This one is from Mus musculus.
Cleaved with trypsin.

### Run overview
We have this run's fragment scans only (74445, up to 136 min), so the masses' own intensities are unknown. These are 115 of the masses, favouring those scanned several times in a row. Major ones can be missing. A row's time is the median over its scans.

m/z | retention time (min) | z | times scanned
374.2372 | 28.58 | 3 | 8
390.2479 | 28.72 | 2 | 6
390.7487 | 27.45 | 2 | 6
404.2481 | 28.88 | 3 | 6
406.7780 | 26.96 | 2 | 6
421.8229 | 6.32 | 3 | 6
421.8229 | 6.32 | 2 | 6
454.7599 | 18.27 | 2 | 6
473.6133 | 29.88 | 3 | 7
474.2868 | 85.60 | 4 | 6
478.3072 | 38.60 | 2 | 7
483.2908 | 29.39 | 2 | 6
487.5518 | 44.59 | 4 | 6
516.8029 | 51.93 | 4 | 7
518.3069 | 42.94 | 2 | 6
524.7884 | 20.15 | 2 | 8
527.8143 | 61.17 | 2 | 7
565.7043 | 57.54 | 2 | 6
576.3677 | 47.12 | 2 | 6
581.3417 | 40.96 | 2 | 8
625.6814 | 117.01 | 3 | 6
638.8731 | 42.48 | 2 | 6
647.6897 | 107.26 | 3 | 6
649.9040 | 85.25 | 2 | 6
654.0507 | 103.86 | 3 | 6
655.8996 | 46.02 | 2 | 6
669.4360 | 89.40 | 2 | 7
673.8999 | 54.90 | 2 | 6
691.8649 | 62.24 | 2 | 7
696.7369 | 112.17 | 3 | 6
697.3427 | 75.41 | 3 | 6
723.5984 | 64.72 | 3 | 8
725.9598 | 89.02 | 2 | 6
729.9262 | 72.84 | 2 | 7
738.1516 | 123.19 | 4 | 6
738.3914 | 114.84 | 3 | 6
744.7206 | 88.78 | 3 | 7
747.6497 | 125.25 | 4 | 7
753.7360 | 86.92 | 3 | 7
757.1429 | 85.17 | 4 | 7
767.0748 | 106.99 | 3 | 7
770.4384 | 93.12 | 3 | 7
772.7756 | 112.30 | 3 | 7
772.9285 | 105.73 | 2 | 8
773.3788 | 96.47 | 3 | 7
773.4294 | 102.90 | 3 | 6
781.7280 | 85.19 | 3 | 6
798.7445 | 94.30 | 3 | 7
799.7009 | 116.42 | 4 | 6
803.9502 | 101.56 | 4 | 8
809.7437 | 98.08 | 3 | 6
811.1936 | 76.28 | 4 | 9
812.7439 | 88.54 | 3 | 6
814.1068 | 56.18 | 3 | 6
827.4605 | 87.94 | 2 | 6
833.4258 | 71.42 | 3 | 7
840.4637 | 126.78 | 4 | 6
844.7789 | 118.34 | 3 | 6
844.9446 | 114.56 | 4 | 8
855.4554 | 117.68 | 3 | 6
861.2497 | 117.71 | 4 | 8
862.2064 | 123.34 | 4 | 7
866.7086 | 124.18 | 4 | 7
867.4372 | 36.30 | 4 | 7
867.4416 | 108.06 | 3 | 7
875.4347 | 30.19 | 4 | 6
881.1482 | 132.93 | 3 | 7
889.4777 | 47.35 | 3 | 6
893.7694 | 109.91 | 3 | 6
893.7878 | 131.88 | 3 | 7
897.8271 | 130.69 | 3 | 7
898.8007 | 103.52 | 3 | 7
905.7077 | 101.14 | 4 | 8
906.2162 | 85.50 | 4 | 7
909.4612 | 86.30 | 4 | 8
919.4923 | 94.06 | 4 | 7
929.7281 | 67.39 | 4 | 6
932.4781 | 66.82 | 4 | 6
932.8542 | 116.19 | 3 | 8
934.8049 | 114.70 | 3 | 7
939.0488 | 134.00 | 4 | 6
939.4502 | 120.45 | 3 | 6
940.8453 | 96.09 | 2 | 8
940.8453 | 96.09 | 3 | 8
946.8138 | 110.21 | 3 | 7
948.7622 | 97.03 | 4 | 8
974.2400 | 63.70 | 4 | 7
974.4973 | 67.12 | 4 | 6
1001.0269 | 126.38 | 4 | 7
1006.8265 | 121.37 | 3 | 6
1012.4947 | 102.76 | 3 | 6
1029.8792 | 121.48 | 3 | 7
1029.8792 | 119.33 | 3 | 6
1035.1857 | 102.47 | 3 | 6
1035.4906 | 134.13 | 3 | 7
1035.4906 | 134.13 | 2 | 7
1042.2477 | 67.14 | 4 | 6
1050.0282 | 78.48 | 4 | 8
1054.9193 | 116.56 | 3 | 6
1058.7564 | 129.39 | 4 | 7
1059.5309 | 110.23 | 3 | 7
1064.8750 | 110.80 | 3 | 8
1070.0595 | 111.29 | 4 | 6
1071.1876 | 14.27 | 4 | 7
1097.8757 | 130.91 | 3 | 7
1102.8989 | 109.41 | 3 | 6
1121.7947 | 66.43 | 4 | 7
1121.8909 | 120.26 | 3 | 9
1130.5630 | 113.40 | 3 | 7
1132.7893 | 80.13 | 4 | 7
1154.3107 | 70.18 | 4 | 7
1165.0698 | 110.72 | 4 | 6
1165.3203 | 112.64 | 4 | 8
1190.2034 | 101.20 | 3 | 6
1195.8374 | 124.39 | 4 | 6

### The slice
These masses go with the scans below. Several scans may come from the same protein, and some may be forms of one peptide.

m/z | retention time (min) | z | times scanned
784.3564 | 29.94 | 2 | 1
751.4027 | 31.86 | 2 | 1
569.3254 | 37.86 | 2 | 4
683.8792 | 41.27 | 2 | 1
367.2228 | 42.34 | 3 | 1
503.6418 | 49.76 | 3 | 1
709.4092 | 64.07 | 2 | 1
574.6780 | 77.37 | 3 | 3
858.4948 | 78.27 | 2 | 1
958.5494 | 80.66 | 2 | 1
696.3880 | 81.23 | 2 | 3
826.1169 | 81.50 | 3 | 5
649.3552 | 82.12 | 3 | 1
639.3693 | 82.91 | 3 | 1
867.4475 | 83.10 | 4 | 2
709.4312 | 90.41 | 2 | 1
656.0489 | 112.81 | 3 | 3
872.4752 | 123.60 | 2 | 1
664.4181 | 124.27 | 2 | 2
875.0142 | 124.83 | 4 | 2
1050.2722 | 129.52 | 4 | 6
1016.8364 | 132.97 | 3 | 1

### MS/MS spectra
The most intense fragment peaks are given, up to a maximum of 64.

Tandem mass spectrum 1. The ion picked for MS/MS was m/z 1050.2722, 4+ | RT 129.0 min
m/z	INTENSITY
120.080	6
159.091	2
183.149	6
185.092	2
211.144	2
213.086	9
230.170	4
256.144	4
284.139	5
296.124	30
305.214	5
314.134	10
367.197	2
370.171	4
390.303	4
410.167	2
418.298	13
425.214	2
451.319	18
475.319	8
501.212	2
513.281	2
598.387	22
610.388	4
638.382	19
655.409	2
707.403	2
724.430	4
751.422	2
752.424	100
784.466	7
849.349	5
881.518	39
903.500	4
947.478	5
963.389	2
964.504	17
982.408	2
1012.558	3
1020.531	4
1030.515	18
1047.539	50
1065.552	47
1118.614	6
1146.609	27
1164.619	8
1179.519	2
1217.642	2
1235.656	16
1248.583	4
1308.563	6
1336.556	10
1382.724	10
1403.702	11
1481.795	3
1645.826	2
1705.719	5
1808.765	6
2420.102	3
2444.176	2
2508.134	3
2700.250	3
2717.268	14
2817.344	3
Matched peaks: none made
Sequence: none found

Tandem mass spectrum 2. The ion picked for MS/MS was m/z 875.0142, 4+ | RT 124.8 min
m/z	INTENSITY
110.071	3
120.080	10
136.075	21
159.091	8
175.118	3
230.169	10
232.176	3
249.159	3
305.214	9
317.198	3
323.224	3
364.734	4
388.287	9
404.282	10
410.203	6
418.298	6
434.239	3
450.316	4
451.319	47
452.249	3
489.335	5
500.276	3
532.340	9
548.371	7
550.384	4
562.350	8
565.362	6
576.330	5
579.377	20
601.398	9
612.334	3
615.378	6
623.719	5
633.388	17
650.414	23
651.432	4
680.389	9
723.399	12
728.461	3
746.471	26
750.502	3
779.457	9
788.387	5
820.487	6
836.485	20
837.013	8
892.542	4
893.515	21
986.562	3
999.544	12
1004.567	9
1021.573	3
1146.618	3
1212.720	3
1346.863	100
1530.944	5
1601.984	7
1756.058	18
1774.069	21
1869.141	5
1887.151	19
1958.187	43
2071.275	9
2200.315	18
Matched peaks: {"451.319": "y1", "579.377": "y2", "650.414": "y3", "836.485": "y4", "893.515": "y5", "1021.573": "y6", "404.282": "b1", "532.340": "b2", "633.388": "b3", "746.471": "b4", "1346.863": "b7", "1530.944": "b9", "1601.984": "b10", "837.013": "b11++", "1774.069": "b12", "1887.151": "b13", "1958.187": "b14", "2071.275": "b15", "2200.315": "b16", "562.350": "y2-NH3", "317.198": "y3-NH3++", "615.378": "b3-H2O", "728.461": "b4-H2O", "1756.058": "b12-H2O", "1869.141": "b13-H2O", "601.398": "internal PAK[TMTpro]", "136.075": "imm Y", "159.091": "imm W", "305.214": "cleaved tag"}
Sequence: [TMTpro]-VQTLPAK[TMTpro]PSAATLALEYLQGWAQK[TMTpro] (confidence 0.99)
Protein: Cholesin (Chlsn, Q9CXL3)

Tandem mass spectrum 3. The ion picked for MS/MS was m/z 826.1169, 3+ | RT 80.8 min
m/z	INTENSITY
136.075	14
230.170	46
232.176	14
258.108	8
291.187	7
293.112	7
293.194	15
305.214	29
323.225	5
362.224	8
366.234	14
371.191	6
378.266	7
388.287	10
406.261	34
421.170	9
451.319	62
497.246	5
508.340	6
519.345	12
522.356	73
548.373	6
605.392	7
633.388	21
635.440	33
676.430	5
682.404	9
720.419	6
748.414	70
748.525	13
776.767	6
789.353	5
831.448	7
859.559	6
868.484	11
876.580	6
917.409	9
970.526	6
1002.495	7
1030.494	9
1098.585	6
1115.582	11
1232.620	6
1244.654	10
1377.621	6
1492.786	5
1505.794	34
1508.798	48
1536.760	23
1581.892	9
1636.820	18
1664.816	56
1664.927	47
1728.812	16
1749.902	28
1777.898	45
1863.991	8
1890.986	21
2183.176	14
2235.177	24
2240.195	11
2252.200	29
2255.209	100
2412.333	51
Matched peaks: {"451.319": "y1", "522.356": "y2", "635.440": "y3", "748.525": "y4", "876.580": "y5", "1581.892": "y10", "406.261": "b1", "519.345": "b2", "633.388": "b3", "748.414": "b4", "1728.812": "b11", "859.559": "y5-NH3", "1664.927": "y11-CH4SO", "831.448": "b5-CH4SO", "1244.654": "b8-CH4SO", "1536.760": "b10-CH4SO", "1664.816": "b11-CH4SO", "1777.898": "b12-CH4SO", "1890.986": "b13-CH4SO", "378.266": "a1", "605.392": "a3", "720.419": "a4", "371.191": "internal EQL", "421.170": "internal QEY", "136.075": "imm Y", "305.214": "cleaved tag"}
Sequence: [TMTpro]-TLNDM[Oxidation]RQEYEQLIAK[TMTpro] (confidence 0.99)
Protein: Keratin, type I cytoskeletal 9 (KRT9, P35527, Homo sapiens) (or a close relative), a common contaminant

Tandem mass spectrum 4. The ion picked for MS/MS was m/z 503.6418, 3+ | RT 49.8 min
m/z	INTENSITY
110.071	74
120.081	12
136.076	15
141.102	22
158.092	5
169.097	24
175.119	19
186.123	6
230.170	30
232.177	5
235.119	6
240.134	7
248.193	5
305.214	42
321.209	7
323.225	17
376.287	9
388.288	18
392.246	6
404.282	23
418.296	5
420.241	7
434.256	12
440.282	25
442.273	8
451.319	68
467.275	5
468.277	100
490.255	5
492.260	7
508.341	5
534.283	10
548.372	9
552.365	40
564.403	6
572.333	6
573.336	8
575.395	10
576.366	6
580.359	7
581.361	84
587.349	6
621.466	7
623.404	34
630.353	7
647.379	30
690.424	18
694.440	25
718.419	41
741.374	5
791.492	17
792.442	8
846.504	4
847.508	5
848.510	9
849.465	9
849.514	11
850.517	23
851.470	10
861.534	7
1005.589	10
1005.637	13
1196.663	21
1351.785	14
Matched peaks: {"451.319": "y1", "552.365": "y2", "623.404": "y3", "694.440": "y4", "791.492": "y5", "468.277": "b1", "581.361": "b2", "718.419": "b3", "440.282": "a1", "690.424": "a3", "141.102": "internal PA-CO", "169.097": "internal PA", "235.119": "internal HP", "240.134": "internal PAA", "110.071": "imm H", "136.076": "imm Y", "305.214": "cleaved tag"}
Sequence: [TMTpro]-YIHPAATK[TMTpro] (confidence 0.99)
Protein: RING-type E3 ubiquitin-protein ligase PPIL2 (Ppil2, Q9D787)

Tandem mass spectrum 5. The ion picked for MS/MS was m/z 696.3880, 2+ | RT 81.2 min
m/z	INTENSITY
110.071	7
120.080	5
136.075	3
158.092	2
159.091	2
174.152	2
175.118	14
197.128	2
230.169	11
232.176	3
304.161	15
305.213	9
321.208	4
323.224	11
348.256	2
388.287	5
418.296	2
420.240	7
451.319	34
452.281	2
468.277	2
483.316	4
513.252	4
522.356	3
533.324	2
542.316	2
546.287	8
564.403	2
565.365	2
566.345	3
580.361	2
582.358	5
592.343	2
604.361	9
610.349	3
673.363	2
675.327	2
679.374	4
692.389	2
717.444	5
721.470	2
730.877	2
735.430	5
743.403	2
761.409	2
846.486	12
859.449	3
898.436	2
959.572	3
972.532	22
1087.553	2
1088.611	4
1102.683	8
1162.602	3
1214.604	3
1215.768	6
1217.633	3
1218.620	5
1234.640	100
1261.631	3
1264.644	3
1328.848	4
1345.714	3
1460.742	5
Matched peaks: {"175.118": "y1", "304.161": "y2", "546.287": "y4", "675.327": "y5", "859.449": "y7", "972.532": "y8", "420.240": "b1", "533.324": "b2", "604.361": "b3", "717.444": "b4", "846.486": "b5", "959.572": "b6", "1088.611": "b7", "158.092": "y1-NH3", "305.213": "cleaved tag"}
Sequence: [TMTpro]-DLAIEIEER (confidence 0.99)
Protein: THO complex 5 (Thoc5, A0A0R4J0J6)

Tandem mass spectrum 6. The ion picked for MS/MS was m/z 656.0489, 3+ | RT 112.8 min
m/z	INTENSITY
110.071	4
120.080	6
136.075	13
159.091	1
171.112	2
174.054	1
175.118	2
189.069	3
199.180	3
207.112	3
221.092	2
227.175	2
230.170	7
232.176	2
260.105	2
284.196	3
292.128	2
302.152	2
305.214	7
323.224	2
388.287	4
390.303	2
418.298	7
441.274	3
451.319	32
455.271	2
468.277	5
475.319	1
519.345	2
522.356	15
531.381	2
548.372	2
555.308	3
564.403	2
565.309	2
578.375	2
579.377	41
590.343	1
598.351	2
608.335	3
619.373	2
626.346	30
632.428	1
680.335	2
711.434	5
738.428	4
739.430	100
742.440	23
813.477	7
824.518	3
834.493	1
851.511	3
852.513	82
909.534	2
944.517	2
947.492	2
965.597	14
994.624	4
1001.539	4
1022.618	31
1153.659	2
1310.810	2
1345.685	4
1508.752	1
Matched peaks: {"451.319": "y1", "522.356": "y2", "579.377": "y3", "742.440": "y4", "813.477": "y5", "944.517": "y6", "1001.539": "y7", "468.277": "b1", "555.308": "b2", "626.346": "b3", "739.430": "b4", "852.513": "b5", "965.597": "b6", "1022.618": "b7", "1153.659": "b8", "608.335": "b3-H2O", "598.351": "a3", "711.434": "a4", "824.518": "a5", "994.624": "a7", "171.112": "internal IG", "189.069": "internal GM", "199.180": "internal LI-CO", "221.092": "internal YG", "227.175": "internal LI", "260.105": "internal GMA", "284.196": "internal IIG", "292.128": "internal AYG", "302.152": "internal IGM", "136.075": "imm Y", "305.214": "cleaved tag"}
Sequence: [TMTpro]-YSALIIGMAYGAK[TMTpro] (confidence 0.99)
Protein: ATP synthase F(0) complex subunit e, mitochondrial (Atp5me, Q06185)

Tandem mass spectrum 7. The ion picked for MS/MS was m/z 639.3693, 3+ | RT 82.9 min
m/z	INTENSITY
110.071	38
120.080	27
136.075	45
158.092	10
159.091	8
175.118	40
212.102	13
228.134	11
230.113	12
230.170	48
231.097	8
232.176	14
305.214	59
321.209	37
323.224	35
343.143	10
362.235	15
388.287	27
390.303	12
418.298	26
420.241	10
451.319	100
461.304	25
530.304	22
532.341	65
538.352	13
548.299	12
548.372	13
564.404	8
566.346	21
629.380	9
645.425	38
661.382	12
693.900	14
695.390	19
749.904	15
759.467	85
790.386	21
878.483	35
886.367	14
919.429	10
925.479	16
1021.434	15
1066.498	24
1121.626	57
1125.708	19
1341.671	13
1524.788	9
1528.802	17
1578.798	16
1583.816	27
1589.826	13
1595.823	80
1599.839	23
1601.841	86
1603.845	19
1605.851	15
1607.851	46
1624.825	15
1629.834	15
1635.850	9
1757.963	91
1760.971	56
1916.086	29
Matched peaks: {"175.118": "y1", "530.304": "y4", "790.386": "y6", "919.429": "y7", "1066.498": "y8", "749.904": "y9++", "418.298": "b1", "629.380": "b5++", "693.900": "b6++", "158.092": "y1-NH3", "390.303": "a1", "1916.086": "parent", "120.080": "imm F", "305.214": "cleaved tag"}
Sequence: [TMTpro]-IK[TMTpro]FEMEQNLR (confidence 0.90)
Protein: Keratin, type I cytoskeletal 9 (KRT9, P35527, Homo sapiens) (or a close relative), a common contaminant
Probably co-isolated: [TMTpro]-GVAINMVTEEDK[TMTpro] (3+, m/z 638.69): y1 451.319, b2 461.304, b3 532.341, y2 566.346, b4 645.425, y3 695.390, b5 759.467, y5 925.479

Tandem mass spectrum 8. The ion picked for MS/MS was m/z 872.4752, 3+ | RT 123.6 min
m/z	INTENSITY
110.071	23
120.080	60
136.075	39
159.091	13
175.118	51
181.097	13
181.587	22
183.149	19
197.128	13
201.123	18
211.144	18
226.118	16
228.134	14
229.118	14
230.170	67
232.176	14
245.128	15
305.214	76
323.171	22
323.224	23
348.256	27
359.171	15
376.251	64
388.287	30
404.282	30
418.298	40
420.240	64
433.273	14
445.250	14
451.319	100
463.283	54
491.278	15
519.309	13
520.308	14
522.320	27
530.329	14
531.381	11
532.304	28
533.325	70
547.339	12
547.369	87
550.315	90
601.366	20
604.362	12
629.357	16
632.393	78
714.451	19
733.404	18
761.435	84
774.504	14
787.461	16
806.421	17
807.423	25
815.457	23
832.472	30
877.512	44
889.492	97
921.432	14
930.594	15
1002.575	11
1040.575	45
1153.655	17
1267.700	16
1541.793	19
Matched peaks: {"175.118": "y1", "530.329": "y4", "601.366": "y5", "714.451": "y6", "877.512": "y7", "1040.575": "y8", "1153.655": "y9", "1267.700": "y10", "806.421": "y14++", "420.240": "b1", "533.325": "b2", "632.393": "b3", "761.435": "b4", "832.472": "b5", "889.492": "b6", "1002.575": "b7", "136.075": "imm Y", "305.214": "cleaved tag"}
Sequence: [TMTpro]-DIVEAGLAGDTNLYYLALIER as its M+2 isotope (confidence 0.99)
Protein: THO complex 5 (Thoc5, A0A0R4J0J6)

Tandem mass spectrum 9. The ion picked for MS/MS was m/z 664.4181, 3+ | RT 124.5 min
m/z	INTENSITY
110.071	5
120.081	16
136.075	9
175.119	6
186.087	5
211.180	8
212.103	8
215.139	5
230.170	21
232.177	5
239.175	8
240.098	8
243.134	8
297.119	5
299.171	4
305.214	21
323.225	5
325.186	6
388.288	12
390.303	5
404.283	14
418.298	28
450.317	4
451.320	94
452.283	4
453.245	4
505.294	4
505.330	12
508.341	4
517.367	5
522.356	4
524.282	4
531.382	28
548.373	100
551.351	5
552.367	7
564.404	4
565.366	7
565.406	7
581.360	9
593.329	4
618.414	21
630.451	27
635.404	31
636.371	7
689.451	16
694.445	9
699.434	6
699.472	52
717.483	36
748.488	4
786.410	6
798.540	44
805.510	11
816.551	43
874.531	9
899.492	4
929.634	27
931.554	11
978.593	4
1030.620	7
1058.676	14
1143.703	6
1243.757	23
Matched peaks: {"451.320": "y1", "548.373": "y2", "635.404": "y3", "748.488": "y4", "805.510": "y5", "418.298": "b1", "531.382": "b2", "630.451": "b3", "717.483": "b4", "816.551": "b5", "929.634": "b6", "1058.676": "b7", "1243.757": "b9", "699.472": "b4-H2O", "798.540": "b5-H2O", "390.303": "a1", "186.087": "internal QG", "215.139": "internal LE-CO", "243.134": "internal LE", "299.171": "internal QGL", "305.214": "cleaved tag"}
Sequence: [TMTpro]-LLVSVLEQGLSPK[TMTpro] (confidence 0.99)
Protein: Chaperone Ric-8A (Ric8a, Q3TIR3)

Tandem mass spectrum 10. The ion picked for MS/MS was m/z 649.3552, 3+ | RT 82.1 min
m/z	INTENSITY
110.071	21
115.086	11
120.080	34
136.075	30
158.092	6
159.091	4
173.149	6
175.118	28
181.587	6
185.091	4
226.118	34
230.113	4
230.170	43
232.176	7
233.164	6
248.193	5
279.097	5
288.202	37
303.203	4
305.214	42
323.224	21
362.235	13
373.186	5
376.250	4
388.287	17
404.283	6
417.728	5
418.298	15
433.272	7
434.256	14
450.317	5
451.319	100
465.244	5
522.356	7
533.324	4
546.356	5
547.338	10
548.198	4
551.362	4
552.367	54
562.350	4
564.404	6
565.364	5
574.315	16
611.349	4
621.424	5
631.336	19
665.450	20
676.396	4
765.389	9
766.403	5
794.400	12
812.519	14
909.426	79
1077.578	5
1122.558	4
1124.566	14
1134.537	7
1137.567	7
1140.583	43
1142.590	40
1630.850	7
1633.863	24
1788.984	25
Matched peaks: {"451.319": "y1", "552.367": "y2", "665.450": "y3", "812.519": "y4", "362.235": "b1", "574.315": "b3", "631.336": "b4", "794.400": "b5", "909.426": "b6", "1134.537": "b8", "766.403": "a5", "373.186": "internal PQF", "548.198": "internal PN[Deamidated]GYD", "120.080": "imm F", "136.075": "imm Y", "305.214": "cleaved tag"}
Sequence: [TMTpro]-GPN[Deamidated]GYDPQFITK[TMTpro] (confidence 0.98)
Protein: Putative helicase MOV-10 (Mov10, P23249)

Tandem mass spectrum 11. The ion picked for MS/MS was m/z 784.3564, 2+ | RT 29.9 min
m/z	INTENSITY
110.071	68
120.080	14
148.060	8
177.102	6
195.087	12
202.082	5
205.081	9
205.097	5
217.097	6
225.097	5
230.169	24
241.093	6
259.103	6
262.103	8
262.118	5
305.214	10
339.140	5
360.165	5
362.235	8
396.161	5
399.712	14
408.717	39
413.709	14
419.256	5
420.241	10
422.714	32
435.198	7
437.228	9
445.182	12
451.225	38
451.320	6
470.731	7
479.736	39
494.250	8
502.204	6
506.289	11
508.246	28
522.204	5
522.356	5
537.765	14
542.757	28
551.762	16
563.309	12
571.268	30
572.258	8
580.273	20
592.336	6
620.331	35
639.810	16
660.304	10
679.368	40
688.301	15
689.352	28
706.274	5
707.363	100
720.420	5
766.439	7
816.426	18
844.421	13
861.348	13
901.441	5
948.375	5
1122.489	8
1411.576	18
Matched peaks: {"148.060": "y1", "205.081": "y2", "262.103": "y3", "861.348": "y10", "948.375": "y11", "362.235": "b1", "419.256": "b2", "506.289": "b3", "563.309": "b4", "620.331": "b5", "707.363": "b6", "844.421": "b7", "901.441": "b8", "451.225": "b8++", "479.736": "b9++", "508.246": "b10++", "551.762": "b11++", "580.273": "b12++", "706.274": "y9-H2O", "689.352": "b6-H2O", "470.731": "b9-H2O++", "542.757": "b11-H2O++", "571.268": "b12-H2O++", "592.336": "a5", "679.368": "a6", "816.426": "a7", "177.102": "internal GF-CO", "195.087": "internal HG", "202.082": "internal GSG", "205.097": "internal GF", "225.097": "internal SH", "259.103": "internal GSGG", "262.118": "internal GFG", "339.140": "internal GGSH", "110.071": "imm H", "120.080": "imm F", "305.214": "cleaved tag"}
Sequence: [TMTpro]-GGSGGSHGGGSGFGGE (confidence 0.99)
Protein: Keratin, type I cytoskeletal 9 (KRT9, P35527, Homo sapiens) (or a close relative), a common contaminant

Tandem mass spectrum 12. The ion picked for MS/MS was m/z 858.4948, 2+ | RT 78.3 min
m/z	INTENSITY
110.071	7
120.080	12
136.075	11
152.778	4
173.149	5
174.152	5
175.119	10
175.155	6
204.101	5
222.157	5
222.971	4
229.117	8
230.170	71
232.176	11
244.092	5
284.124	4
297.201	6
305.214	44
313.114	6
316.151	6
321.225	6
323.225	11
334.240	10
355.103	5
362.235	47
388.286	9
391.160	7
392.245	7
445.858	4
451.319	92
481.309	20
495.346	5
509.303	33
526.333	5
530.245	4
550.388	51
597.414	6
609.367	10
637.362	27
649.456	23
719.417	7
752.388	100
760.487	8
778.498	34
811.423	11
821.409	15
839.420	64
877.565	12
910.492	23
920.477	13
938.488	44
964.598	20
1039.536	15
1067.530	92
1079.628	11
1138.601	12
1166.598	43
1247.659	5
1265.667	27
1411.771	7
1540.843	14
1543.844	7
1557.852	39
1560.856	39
Matched peaks: {"451.319": "y1", "550.388": "y2", "649.456": "y3", "778.498": "y4", "877.565": "y5", "964.598": "y6", "1079.628": "y7", "362.235": "b1", "509.303": "b2", "637.362": "b3", "752.388": "b4", "839.420": "b5", "938.488": "b6", "1067.530": "b7", "1166.598": "b8", "1265.667": "b9", "760.487": "y4-H2O", "821.409": "b5-H2O", "920.477": "b6-H2O", "1247.659": "b9-H2O", "334.240": "a1", "481.309": "a2", "609.367": "a3", "811.423": "a5", "910.492": "a6", "1039.536": "a7", "1138.601": "a8", "229.117": "internal VE", "244.092": "internal QD", "316.151": "internal SVE", "391.160": "internal FQD", "120.080": "imm F", "305.214": "cleaved tag"}
Sequence: [TMTpro]-GFQDSVEVVK[TMTpro] (confidence 0.99)
Protein: Keratinocyte-associated transmembrane protein 2 (Kct2, Q8K201) (or a close relative)

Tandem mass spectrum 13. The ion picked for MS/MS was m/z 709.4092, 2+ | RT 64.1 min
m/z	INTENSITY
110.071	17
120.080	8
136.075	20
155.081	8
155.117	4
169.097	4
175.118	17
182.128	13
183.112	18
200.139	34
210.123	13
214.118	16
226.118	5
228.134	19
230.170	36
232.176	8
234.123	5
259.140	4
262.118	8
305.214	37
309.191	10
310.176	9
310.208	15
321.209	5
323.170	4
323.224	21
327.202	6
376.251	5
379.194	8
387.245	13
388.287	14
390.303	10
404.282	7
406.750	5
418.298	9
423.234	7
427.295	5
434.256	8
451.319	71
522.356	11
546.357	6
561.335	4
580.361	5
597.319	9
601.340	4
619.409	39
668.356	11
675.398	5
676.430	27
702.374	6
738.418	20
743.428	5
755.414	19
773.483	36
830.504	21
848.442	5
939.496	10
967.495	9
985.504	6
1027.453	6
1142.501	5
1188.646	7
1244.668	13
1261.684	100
Matched peaks: {"451.319": "y1", "522.356": "y2", "619.409": "y3", "676.430": "y4", "773.483": "y5", "387.245": "y5++", "830.504": "y6", "228.134": "b2", "327.202": "b3", "967.495": "b10", "210.123": "b2-H2O", "309.191": "b3-H2O", "310.176": "b3-NH3", "423.234": "b4-H2O", "200.139": "a2", "939.496": "a10", "226.118": "internal GPA", "323.170": "internal PGPA", "120.080": "imm F", "305.214": "cleaved tag"}
Sequence: QVVNFGPGPAK[TMTpro] (confidence 0.99)
Protein: Phosphoserine aminotransferase (Psat1, Q99K85)

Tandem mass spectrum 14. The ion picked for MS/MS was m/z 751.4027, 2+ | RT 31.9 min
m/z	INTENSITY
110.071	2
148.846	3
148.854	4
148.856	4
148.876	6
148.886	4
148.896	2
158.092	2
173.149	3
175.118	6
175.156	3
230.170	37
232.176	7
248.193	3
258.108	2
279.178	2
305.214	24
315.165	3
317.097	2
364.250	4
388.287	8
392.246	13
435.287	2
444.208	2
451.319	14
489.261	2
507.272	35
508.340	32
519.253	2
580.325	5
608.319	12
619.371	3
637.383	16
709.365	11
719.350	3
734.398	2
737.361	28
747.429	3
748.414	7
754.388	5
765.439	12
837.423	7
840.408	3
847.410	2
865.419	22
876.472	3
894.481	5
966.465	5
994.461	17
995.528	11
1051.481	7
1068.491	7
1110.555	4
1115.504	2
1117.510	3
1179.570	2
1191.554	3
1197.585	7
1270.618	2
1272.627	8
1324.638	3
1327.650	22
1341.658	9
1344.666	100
Matched peaks: {"451.319": "y1", "508.340": "y2", "637.383": "y3", "765.439": "y4", "894.481": "y5", "995.528": "y6", "1110.555": "y7", "392.246": "b1", "507.272": "b2", "608.319": "b3", "737.361": "b4", "865.419": "b5", "994.461": "b6", "1051.481": "b7", "619.371": "y3-H2O", "747.429": "y4-H2O", "748.414": "y4-NH3", "876.472": "y5-H2O", "489.261": "b2-H2O", "719.350": "b4-H2O", "847.410": "b5-H2O", "364.250": "a1", "580.325": "a3", "709.365": "a4", "837.423": "a5", "966.465": "a6", "258.108": "internal EQ", "305.214": "cleaved tag"}
Sequence: [TMTpro]-SDTEQEGK[TMTpro] (confidence 0.99)
Protein: THO complex 5 (Thoc5, A0A0R4J0J6)

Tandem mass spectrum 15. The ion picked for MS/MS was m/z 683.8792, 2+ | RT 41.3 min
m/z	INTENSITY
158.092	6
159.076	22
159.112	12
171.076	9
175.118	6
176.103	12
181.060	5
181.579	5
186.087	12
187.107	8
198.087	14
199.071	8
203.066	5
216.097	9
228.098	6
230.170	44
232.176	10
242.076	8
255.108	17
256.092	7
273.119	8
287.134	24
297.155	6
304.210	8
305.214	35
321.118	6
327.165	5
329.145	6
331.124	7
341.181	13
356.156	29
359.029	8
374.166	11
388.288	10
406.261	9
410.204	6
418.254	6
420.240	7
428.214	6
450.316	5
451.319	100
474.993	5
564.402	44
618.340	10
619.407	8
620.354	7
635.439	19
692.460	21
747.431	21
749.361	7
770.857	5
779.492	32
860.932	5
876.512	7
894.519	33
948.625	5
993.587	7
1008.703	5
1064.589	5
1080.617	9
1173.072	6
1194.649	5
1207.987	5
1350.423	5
Matched peaks: {"451.319": "y1", "564.402": "y2", "635.439": "y3", "692.460": "y4", "779.492": "y5", "894.519": "y6", "993.587": "y7", "1080.617": "y8", "159.076": "b2", "287.134": "b3", "374.166": "b4", "876.512": "y6-H2O", "356.156": "b4-H2O", "158.092": "internal GQ-CO", "159.112": "internal SV-CO", "186.087": "internal GQ", "187.107": "internal SV", "198.087": "internal QS-H2O", "203.066": "internal DS", "216.097": "internal QS", "255.108": "internal GQS-H2O", "273.119": "internal GQS", "331.124": "internal DSGA", "305.214": "cleaved tag"}
Sequence: TGQSVDSGAIK[TMTpro] (confidence 0.99)
Protein: Golgi-associated PDZ and coiled-coil motif-containing protein (Gopc, Q8BH60)

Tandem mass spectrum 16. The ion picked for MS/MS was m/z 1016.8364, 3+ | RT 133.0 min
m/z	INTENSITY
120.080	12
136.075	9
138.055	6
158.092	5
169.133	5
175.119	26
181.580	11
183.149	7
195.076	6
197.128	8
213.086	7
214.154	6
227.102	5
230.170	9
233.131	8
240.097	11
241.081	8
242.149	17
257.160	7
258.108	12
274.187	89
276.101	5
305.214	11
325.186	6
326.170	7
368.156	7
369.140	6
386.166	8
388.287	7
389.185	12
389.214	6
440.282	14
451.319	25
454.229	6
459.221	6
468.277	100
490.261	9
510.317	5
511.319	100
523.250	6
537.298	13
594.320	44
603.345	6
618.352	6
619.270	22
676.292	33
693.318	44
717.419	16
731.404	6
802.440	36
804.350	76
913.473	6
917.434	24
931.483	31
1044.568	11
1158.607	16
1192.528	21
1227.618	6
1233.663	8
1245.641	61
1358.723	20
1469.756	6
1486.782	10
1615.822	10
Matched peaks: {"175.119": "y1", "274.187": "y2", "389.214": "y3", "490.261": "y4", "603.345": "y5", "731.404": "y6", "802.440": "y7", "931.483": "y8", "1044.568": "y9", "1158.607": "y10", "1245.641": "y11", "1358.723": "y12", "1486.782": "y13", "1615.822": "y14", "468.277": "b1", "619.270": "b2", "676.292": "b3", "804.350": "b4", "917.434": "b5", "1192.528": "b7", "158.092": "y1-NH3", "257.160": "y2-NH3", "913.473": "y8-H2O", "1469.756": "y13-NH3", "440.282": "a1", "214.154": "internal QL-CO", "240.097": "internal QE-H2O", "242.149": "internal QL", "258.108": "internal QE", "276.101": "internal QM[Oxidation]", "368.156": "internal QEQ-H2O", "386.166": "internal QEQ", "389.185": "internal LQM[Oxidation]", "136.075": "imm Y", "305.214": "cleaved tag"}
Sequence: [TMTpro]-YC[Trioxidation]GQLQM[Oxidation]IQEQISNLEAQITDVR (confidence 0.90)
Protein: Keratin, type I cytoskeletal 9 (KRT9, P35527, Homo sapiens) (or a close relative), a common contaminant

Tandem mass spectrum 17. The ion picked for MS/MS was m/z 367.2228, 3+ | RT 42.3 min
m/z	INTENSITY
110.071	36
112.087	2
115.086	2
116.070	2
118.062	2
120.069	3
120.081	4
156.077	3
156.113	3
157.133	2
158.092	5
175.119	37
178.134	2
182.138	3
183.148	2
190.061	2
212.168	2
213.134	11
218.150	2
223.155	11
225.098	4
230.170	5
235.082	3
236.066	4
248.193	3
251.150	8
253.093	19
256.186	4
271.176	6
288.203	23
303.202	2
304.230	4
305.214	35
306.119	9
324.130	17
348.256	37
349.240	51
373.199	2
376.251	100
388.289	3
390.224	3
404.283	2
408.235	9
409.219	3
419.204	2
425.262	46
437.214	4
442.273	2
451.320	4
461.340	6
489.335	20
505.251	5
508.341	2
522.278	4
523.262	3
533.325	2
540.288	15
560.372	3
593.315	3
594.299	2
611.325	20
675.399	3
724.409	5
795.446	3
Matched peaks: {"175.119": "y1", "288.203": "y2", "425.262": "y3", "213.134": "y3++", "540.288": "y4", "611.325": "y5", "724.409": "y6", "376.251": "b1", "489.335": "b2", "560.372": "b3", "675.399": "b4", "158.092": "y1-NH3", "271.176": "y2-NH3", "408.235": "y3-NH3", "522.278": "y4-H2O", "523.262": "y4-NH3", "593.315": "y5-H2O", "594.299": "y5-NH3", "348.256": "a1", "461.340": "a2", "223.155": "internal HI-CO", "225.098": "internal DH-CO", "251.150": "internal HI", "253.093": "internal DH", "324.130": "internal ADH", "437.214": "internal IADH", "110.071": "imm H", "112.087": "imm R-NH3", "305.214": "cleaved tag"}
Sequence: [TMTpro]-AIADHIR (confidence 0.99)
Protein: Malate dehydrogenase, cytoplasmic (Mdh1, P14152)

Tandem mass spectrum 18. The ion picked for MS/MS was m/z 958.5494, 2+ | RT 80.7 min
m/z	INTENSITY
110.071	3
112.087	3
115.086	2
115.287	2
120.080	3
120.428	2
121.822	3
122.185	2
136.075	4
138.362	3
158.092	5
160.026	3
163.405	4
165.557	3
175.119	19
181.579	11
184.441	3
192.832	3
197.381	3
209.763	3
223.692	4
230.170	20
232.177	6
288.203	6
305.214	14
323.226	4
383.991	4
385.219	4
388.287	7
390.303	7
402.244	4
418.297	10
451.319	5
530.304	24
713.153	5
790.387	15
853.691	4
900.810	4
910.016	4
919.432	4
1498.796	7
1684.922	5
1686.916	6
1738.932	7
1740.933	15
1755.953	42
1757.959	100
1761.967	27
The same neutral mass as scan 7, at another charge, but 2 min earlier. Shared peaks include scan 7's b1, y1, y4, y6 and y7.
Matched peaks: {"175.119": "y1", "288.203": "y2", "402.244": "y3", "530.304": "y4", "790.387": "y6", "919.432": "y7", "1498.796": "y9", "418.297": "b1", "158.092": "y1-NH3", "385.219": "y3-NH3", "390.303": "a1", "112.087": "imm R-NH3", "120.080": "imm F", "305.214": "cleaved tag"}
Sequence: [TMTpro]-IK[TMTpro]FEMEQNLR (confidence 0.99)
Protein: Keratin, type I cytoskeletal 9 (KRT9, P35527, Homo sapiens) (or a close relative), a common contaminant

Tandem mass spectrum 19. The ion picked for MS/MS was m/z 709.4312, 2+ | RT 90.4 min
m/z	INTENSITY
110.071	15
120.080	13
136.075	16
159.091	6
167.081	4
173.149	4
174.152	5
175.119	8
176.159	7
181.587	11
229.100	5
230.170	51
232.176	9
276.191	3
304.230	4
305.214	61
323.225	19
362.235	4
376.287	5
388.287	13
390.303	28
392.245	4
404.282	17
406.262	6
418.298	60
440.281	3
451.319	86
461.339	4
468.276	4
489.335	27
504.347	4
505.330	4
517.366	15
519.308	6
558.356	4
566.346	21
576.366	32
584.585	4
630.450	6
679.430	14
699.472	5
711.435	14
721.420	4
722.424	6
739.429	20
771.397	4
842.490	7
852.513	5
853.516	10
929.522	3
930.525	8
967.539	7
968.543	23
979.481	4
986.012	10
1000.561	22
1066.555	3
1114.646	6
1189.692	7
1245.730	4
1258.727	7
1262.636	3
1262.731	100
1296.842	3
Matched peaks: {"451.319": "y1", "566.346": "y2", "679.430": "y3", "842.490": "y4", "929.522": "y5", "1000.561": "y6", "418.298": "b1", "489.335": "b2", "576.366": "b3", "739.429": "b4", "852.513": "b5", "967.539": "b6", "558.356": "b3-H2O", "721.420": "b4-H2O", "390.303": "a1", "461.339": "a2", "711.435": "a4", "136.075": "imm Y", "305.214": "cleaved tag"}
Sequence: [TMTpro]-LASYLDK[TMTpro] (confidence 0.99)
Protein: Keratin, type I cytoskeletal 9 (KRT9, P35527, Homo sapiens) (or a close relative), a common contaminant

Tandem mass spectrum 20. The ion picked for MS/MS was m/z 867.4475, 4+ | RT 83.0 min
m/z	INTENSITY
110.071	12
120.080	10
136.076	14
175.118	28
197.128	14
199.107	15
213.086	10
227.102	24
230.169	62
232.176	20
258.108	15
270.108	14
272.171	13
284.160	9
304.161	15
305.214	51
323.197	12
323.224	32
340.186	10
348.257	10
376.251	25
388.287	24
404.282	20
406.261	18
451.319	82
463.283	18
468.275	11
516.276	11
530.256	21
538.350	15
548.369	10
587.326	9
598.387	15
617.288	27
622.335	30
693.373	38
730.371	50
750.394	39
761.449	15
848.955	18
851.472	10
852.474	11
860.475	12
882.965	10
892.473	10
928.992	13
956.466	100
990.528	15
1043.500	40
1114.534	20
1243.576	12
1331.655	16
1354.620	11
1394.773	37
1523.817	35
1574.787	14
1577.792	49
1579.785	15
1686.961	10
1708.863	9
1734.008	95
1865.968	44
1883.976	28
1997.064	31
Matched peaks: {"175.118": "y1", "304.161": "y2", "530.256": "y4", "617.288": "y5", "730.371": "y6", "956.466": "y8", "1043.500": "y9", "1114.534": "y10", "1243.576": "y11", "406.261": "b1", "622.335": "b3", "693.373": "b4", "750.394": "b5", "1394.773": "b8", "1523.817": "b9", "1883.976": "b13", "1997.064": "b14", "1354.620": "y12-NH3", "882.965": "b12-H2O++", "1865.968": "b13-H2O", "990.528": "b14-NH3++", "199.107": "internal PE-CO", "213.086": "internal PD", "227.102": "internal PE", "258.108": "internal QE", "270.108": "internal GPD", "340.186": "internal PEL", "305.214": "cleaved tag"}
Sequence: [TMTpro]-TSEAGPDK[TMTpro]ETASTLVQEASPELSPEER (confidence 0.99)
Protein: Cholesin (Chlsn, Q9CXL3)

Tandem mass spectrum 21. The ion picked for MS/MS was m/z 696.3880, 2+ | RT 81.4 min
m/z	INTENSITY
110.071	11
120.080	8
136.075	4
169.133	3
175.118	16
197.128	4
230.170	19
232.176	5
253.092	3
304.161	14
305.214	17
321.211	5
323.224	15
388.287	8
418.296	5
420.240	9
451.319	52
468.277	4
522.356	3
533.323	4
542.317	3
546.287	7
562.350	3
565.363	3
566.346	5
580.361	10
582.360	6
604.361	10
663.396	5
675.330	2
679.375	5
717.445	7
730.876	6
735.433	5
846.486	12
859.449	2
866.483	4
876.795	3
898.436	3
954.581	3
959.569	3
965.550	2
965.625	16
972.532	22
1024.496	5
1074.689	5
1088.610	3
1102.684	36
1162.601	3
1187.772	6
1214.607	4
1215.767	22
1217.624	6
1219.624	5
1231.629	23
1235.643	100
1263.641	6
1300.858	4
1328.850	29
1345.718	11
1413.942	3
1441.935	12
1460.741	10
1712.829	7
Same precursor as scan 5 and at about the same time. The peaks in common include that scan's b6, b7, y1, y2, y4, y5, y7 and y8.
Matched peaks: {"175.118": "y1", "304.161": "y2", "546.287": "y4", "675.330": "y5", "859.449": "y7", "972.532": "y8", "420.240": "b1", "533.323": "b2", "604.361": "b3", "717.445": "b4", "846.486": "b5", "959.569": "b6", "1088.610": "b7", "305.214": "cleaved tag"}
Sequence: [TMTpro]-DLAIEIEER (confidence 0.99)
Protein: THO complex 5 (Thoc5, A0A0R4J0J6)

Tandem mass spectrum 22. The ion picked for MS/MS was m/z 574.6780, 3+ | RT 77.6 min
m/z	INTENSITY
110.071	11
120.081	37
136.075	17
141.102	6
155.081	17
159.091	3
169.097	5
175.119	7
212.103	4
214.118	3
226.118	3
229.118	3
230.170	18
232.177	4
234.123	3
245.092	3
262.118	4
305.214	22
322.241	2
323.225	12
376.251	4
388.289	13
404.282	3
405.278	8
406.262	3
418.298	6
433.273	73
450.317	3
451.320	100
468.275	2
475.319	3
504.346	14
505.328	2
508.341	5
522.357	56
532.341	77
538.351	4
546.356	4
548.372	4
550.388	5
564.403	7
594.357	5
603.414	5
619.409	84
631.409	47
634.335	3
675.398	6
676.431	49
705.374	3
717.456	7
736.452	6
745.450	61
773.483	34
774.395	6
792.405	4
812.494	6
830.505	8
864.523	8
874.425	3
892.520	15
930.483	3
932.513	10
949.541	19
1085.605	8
Against scan 13, the neutral mass is about 304.21 Da heavier. Shared peaks include scan 13's y1, y2, y3, y4, y5 and y6. Shifted by that mass: scan 13's b2 to 532.341, b3 to 631.409.
Matched peaks: {"451.320": "y1", "522.357": "y2", "619.409": "y3", "676.431": "y4", "773.483": "y5", "830.505": "y6", "433.273": "b1", "532.341": "b2", "631.409": "b3", "745.450": "b4", "892.520": "b5", "949.541": "b6", "505.328": "y2-NH3", "932.513": "b6-NH3", "1085.605": "b8-H2O", "405.278": "a1", "504.346": "a2", "603.414": "a3", "717.456": "a4", "864.523": "a5", "141.102": "internal PA-CO", "155.081": "internal GP", "169.097": "internal PA", "212.103": "internal GPG", "214.118": "internal VN", "226.118": "internal GPA", "234.123": "internal NF-CO", "262.118": "internal NF", "120.081": "imm F", "305.214": "cleaved tag"}
Sequence: [TMTpro]-QVVNFGPGPAK[TMTpro] (confidence 0.99)
Protein: Phosphoserine aminotransferase (Psat1, Q99K85)

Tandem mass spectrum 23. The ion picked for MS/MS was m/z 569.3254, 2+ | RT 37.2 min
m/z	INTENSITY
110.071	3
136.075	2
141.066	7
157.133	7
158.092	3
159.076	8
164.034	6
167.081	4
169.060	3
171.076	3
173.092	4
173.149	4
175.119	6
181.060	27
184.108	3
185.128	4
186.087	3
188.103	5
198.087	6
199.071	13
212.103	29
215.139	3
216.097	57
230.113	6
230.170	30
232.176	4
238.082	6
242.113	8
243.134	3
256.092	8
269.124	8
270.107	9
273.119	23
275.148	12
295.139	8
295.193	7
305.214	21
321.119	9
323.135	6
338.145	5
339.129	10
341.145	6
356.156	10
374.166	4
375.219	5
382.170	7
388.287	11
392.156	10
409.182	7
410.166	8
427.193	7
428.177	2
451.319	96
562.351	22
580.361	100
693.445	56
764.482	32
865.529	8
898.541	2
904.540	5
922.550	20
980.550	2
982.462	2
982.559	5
Matched peaks: {"451.319": "y1", "580.361": "y2", "693.445": "y3", "764.482": "y4", "865.529": "y5", "922.550": "y6", "216.097": "b2", "273.119": "b3", "374.166": "b4", "562.351": "y2-H2O", "904.540": "y6-H2O", "198.087": "b2-H2O", "199.071": "b2-NH3", "256.092": "b3-NH3", "356.156": "b4-H2O", "427.193": "b5-H2O", "428.177": "b5-NH3", "188.103": "a2", "141.066": "internal GT-H2O", "157.133": "internal AL-CO", "158.092": "internal QG-CO", "159.076": "internal GT", "173.092": "internal TA", "185.128": "internal AL", "186.087": "internal QG", "212.103": "internal GTA-H2O", "215.139": "internal LE-CO", "230.113": "internal GTA", "243.134": "internal LE", "305.214": "cleaved tag"}
Sequence: SQGTALEK[TMTpro] (confidence 0.99)
Protein: Malate dehydrogenase, cytoplasmic (Mdh1, P14152)

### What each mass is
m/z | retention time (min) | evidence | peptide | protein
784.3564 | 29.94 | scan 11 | [TMTpro]-GGSGGSHGGGSGFGGE | KRT9 of Homo sapiens (or a close relative), a contaminant
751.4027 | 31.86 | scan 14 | [TMTpro]-SDTEQEGK[TMTpro] | Thoc5
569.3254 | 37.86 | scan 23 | SQGTALEK[TMTpro] | Mdh1
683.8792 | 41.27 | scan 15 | TGQSVDSGAIK[TMTpro] | Gopc
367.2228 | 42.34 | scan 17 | [TMTpro]-AIADHIR | Mdh1
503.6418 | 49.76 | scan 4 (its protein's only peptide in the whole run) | [TMTpro]-YIHPAATK[TMTpro] | Ppil2 (rests on one peptide)
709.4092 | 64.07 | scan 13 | QVVNFGPGPAK[TMTpro] | Psat1
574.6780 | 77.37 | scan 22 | [TMTpro]-QVVNFGPGPAK[TMTpro] | Psat1
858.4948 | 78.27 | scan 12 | [TMTpro]-GFQDSVEVVK[TMTpro] | Kct2 (or a close relative)
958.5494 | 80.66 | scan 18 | [TMTpro]-IK[TMTpro]FEMEQNLR | KRT9 of Homo sapiens (or a close relative), a contaminant
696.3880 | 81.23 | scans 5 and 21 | [TMTpro]-DLAIEIEER | Thoc5
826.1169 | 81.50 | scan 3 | [TMTpro]-TLNDM[Oxidation]RQEYEQLIAK[TMTpro] | KRT9 of Homo sapiens (or a close relative), a contaminant
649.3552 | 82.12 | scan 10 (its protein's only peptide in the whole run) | [TMTpro]-GPN[Deamidated]GYDPQFITK[TMTpro] | Mov10 (rests on one peptide)
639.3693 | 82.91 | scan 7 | [TMTpro]-IK[TMTpro]FEMEQNLR | KRT9 of Homo sapiens (or a close relative), a contaminant
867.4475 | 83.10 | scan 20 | [TMTpro]-TSEAGPDK[TMTpro]ETASTLVQEASPELSPEER | Chlsn
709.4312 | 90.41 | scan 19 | [TMTpro]-LASYLDK[TMTpro] | KRT9 of Homo sapiens (or a close relative), a contaminant
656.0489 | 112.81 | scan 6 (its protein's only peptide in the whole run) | [TMTpro]-YSALIIGMAYGAK[TMTpro] | Atp5me (rests on one peptide)
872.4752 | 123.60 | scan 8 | [TMTpro]-DIVEAGLAGDTNLYYLALIER as its M+2 isotope | Thoc5
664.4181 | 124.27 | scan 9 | [TMTpro]-LLVSVLEQGLSPK[TMTpro] | Ric8a
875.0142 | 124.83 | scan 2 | [TMTpro]-VQTLPAK[TMTpro]PSAATLALEYLQGWAQK[TMTpro] | Chlsn
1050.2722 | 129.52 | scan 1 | no label | -
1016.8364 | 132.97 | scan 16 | [TMTpro]-YC[Trioxidation]GQLQM[Oxidation]IQEQISNLEAQITDVR | KRT9 of Homo sapiens (or a close relative), a contaminant

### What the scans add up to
- Scans 2 and 20: 2 peptides of Cholesin (Chlsn, Q9CXL3). These scans cover residues 30-56 and 88-111 of its 195 residues.
- Scans 3, 7, 11, 16, 18 and 19: 5 peptides of Keratin, type I cytoskeletal 9 (KRT9, P35527, Homo sapiens), a common contaminant. These scans cover residues 164-170, 241-250, 322-336, 405-427 and 580-595 of its 623 residues. 1 of the peptides could also come from a close relative.
- Scans 5, 8, 14 and 21: 3 peptides of THO complex 5 (Thoc5, A0A0R4J0J6). These scans cover residues 28-35, 79-87 and 538-558 of its 683 residues.
- Scans 17 and 23: 2 peptides of Malate dehydrogenase, cytoplasmic (Mdh1, P14152). These scans cover residues 111-118 and 249-255 of its 334 residues.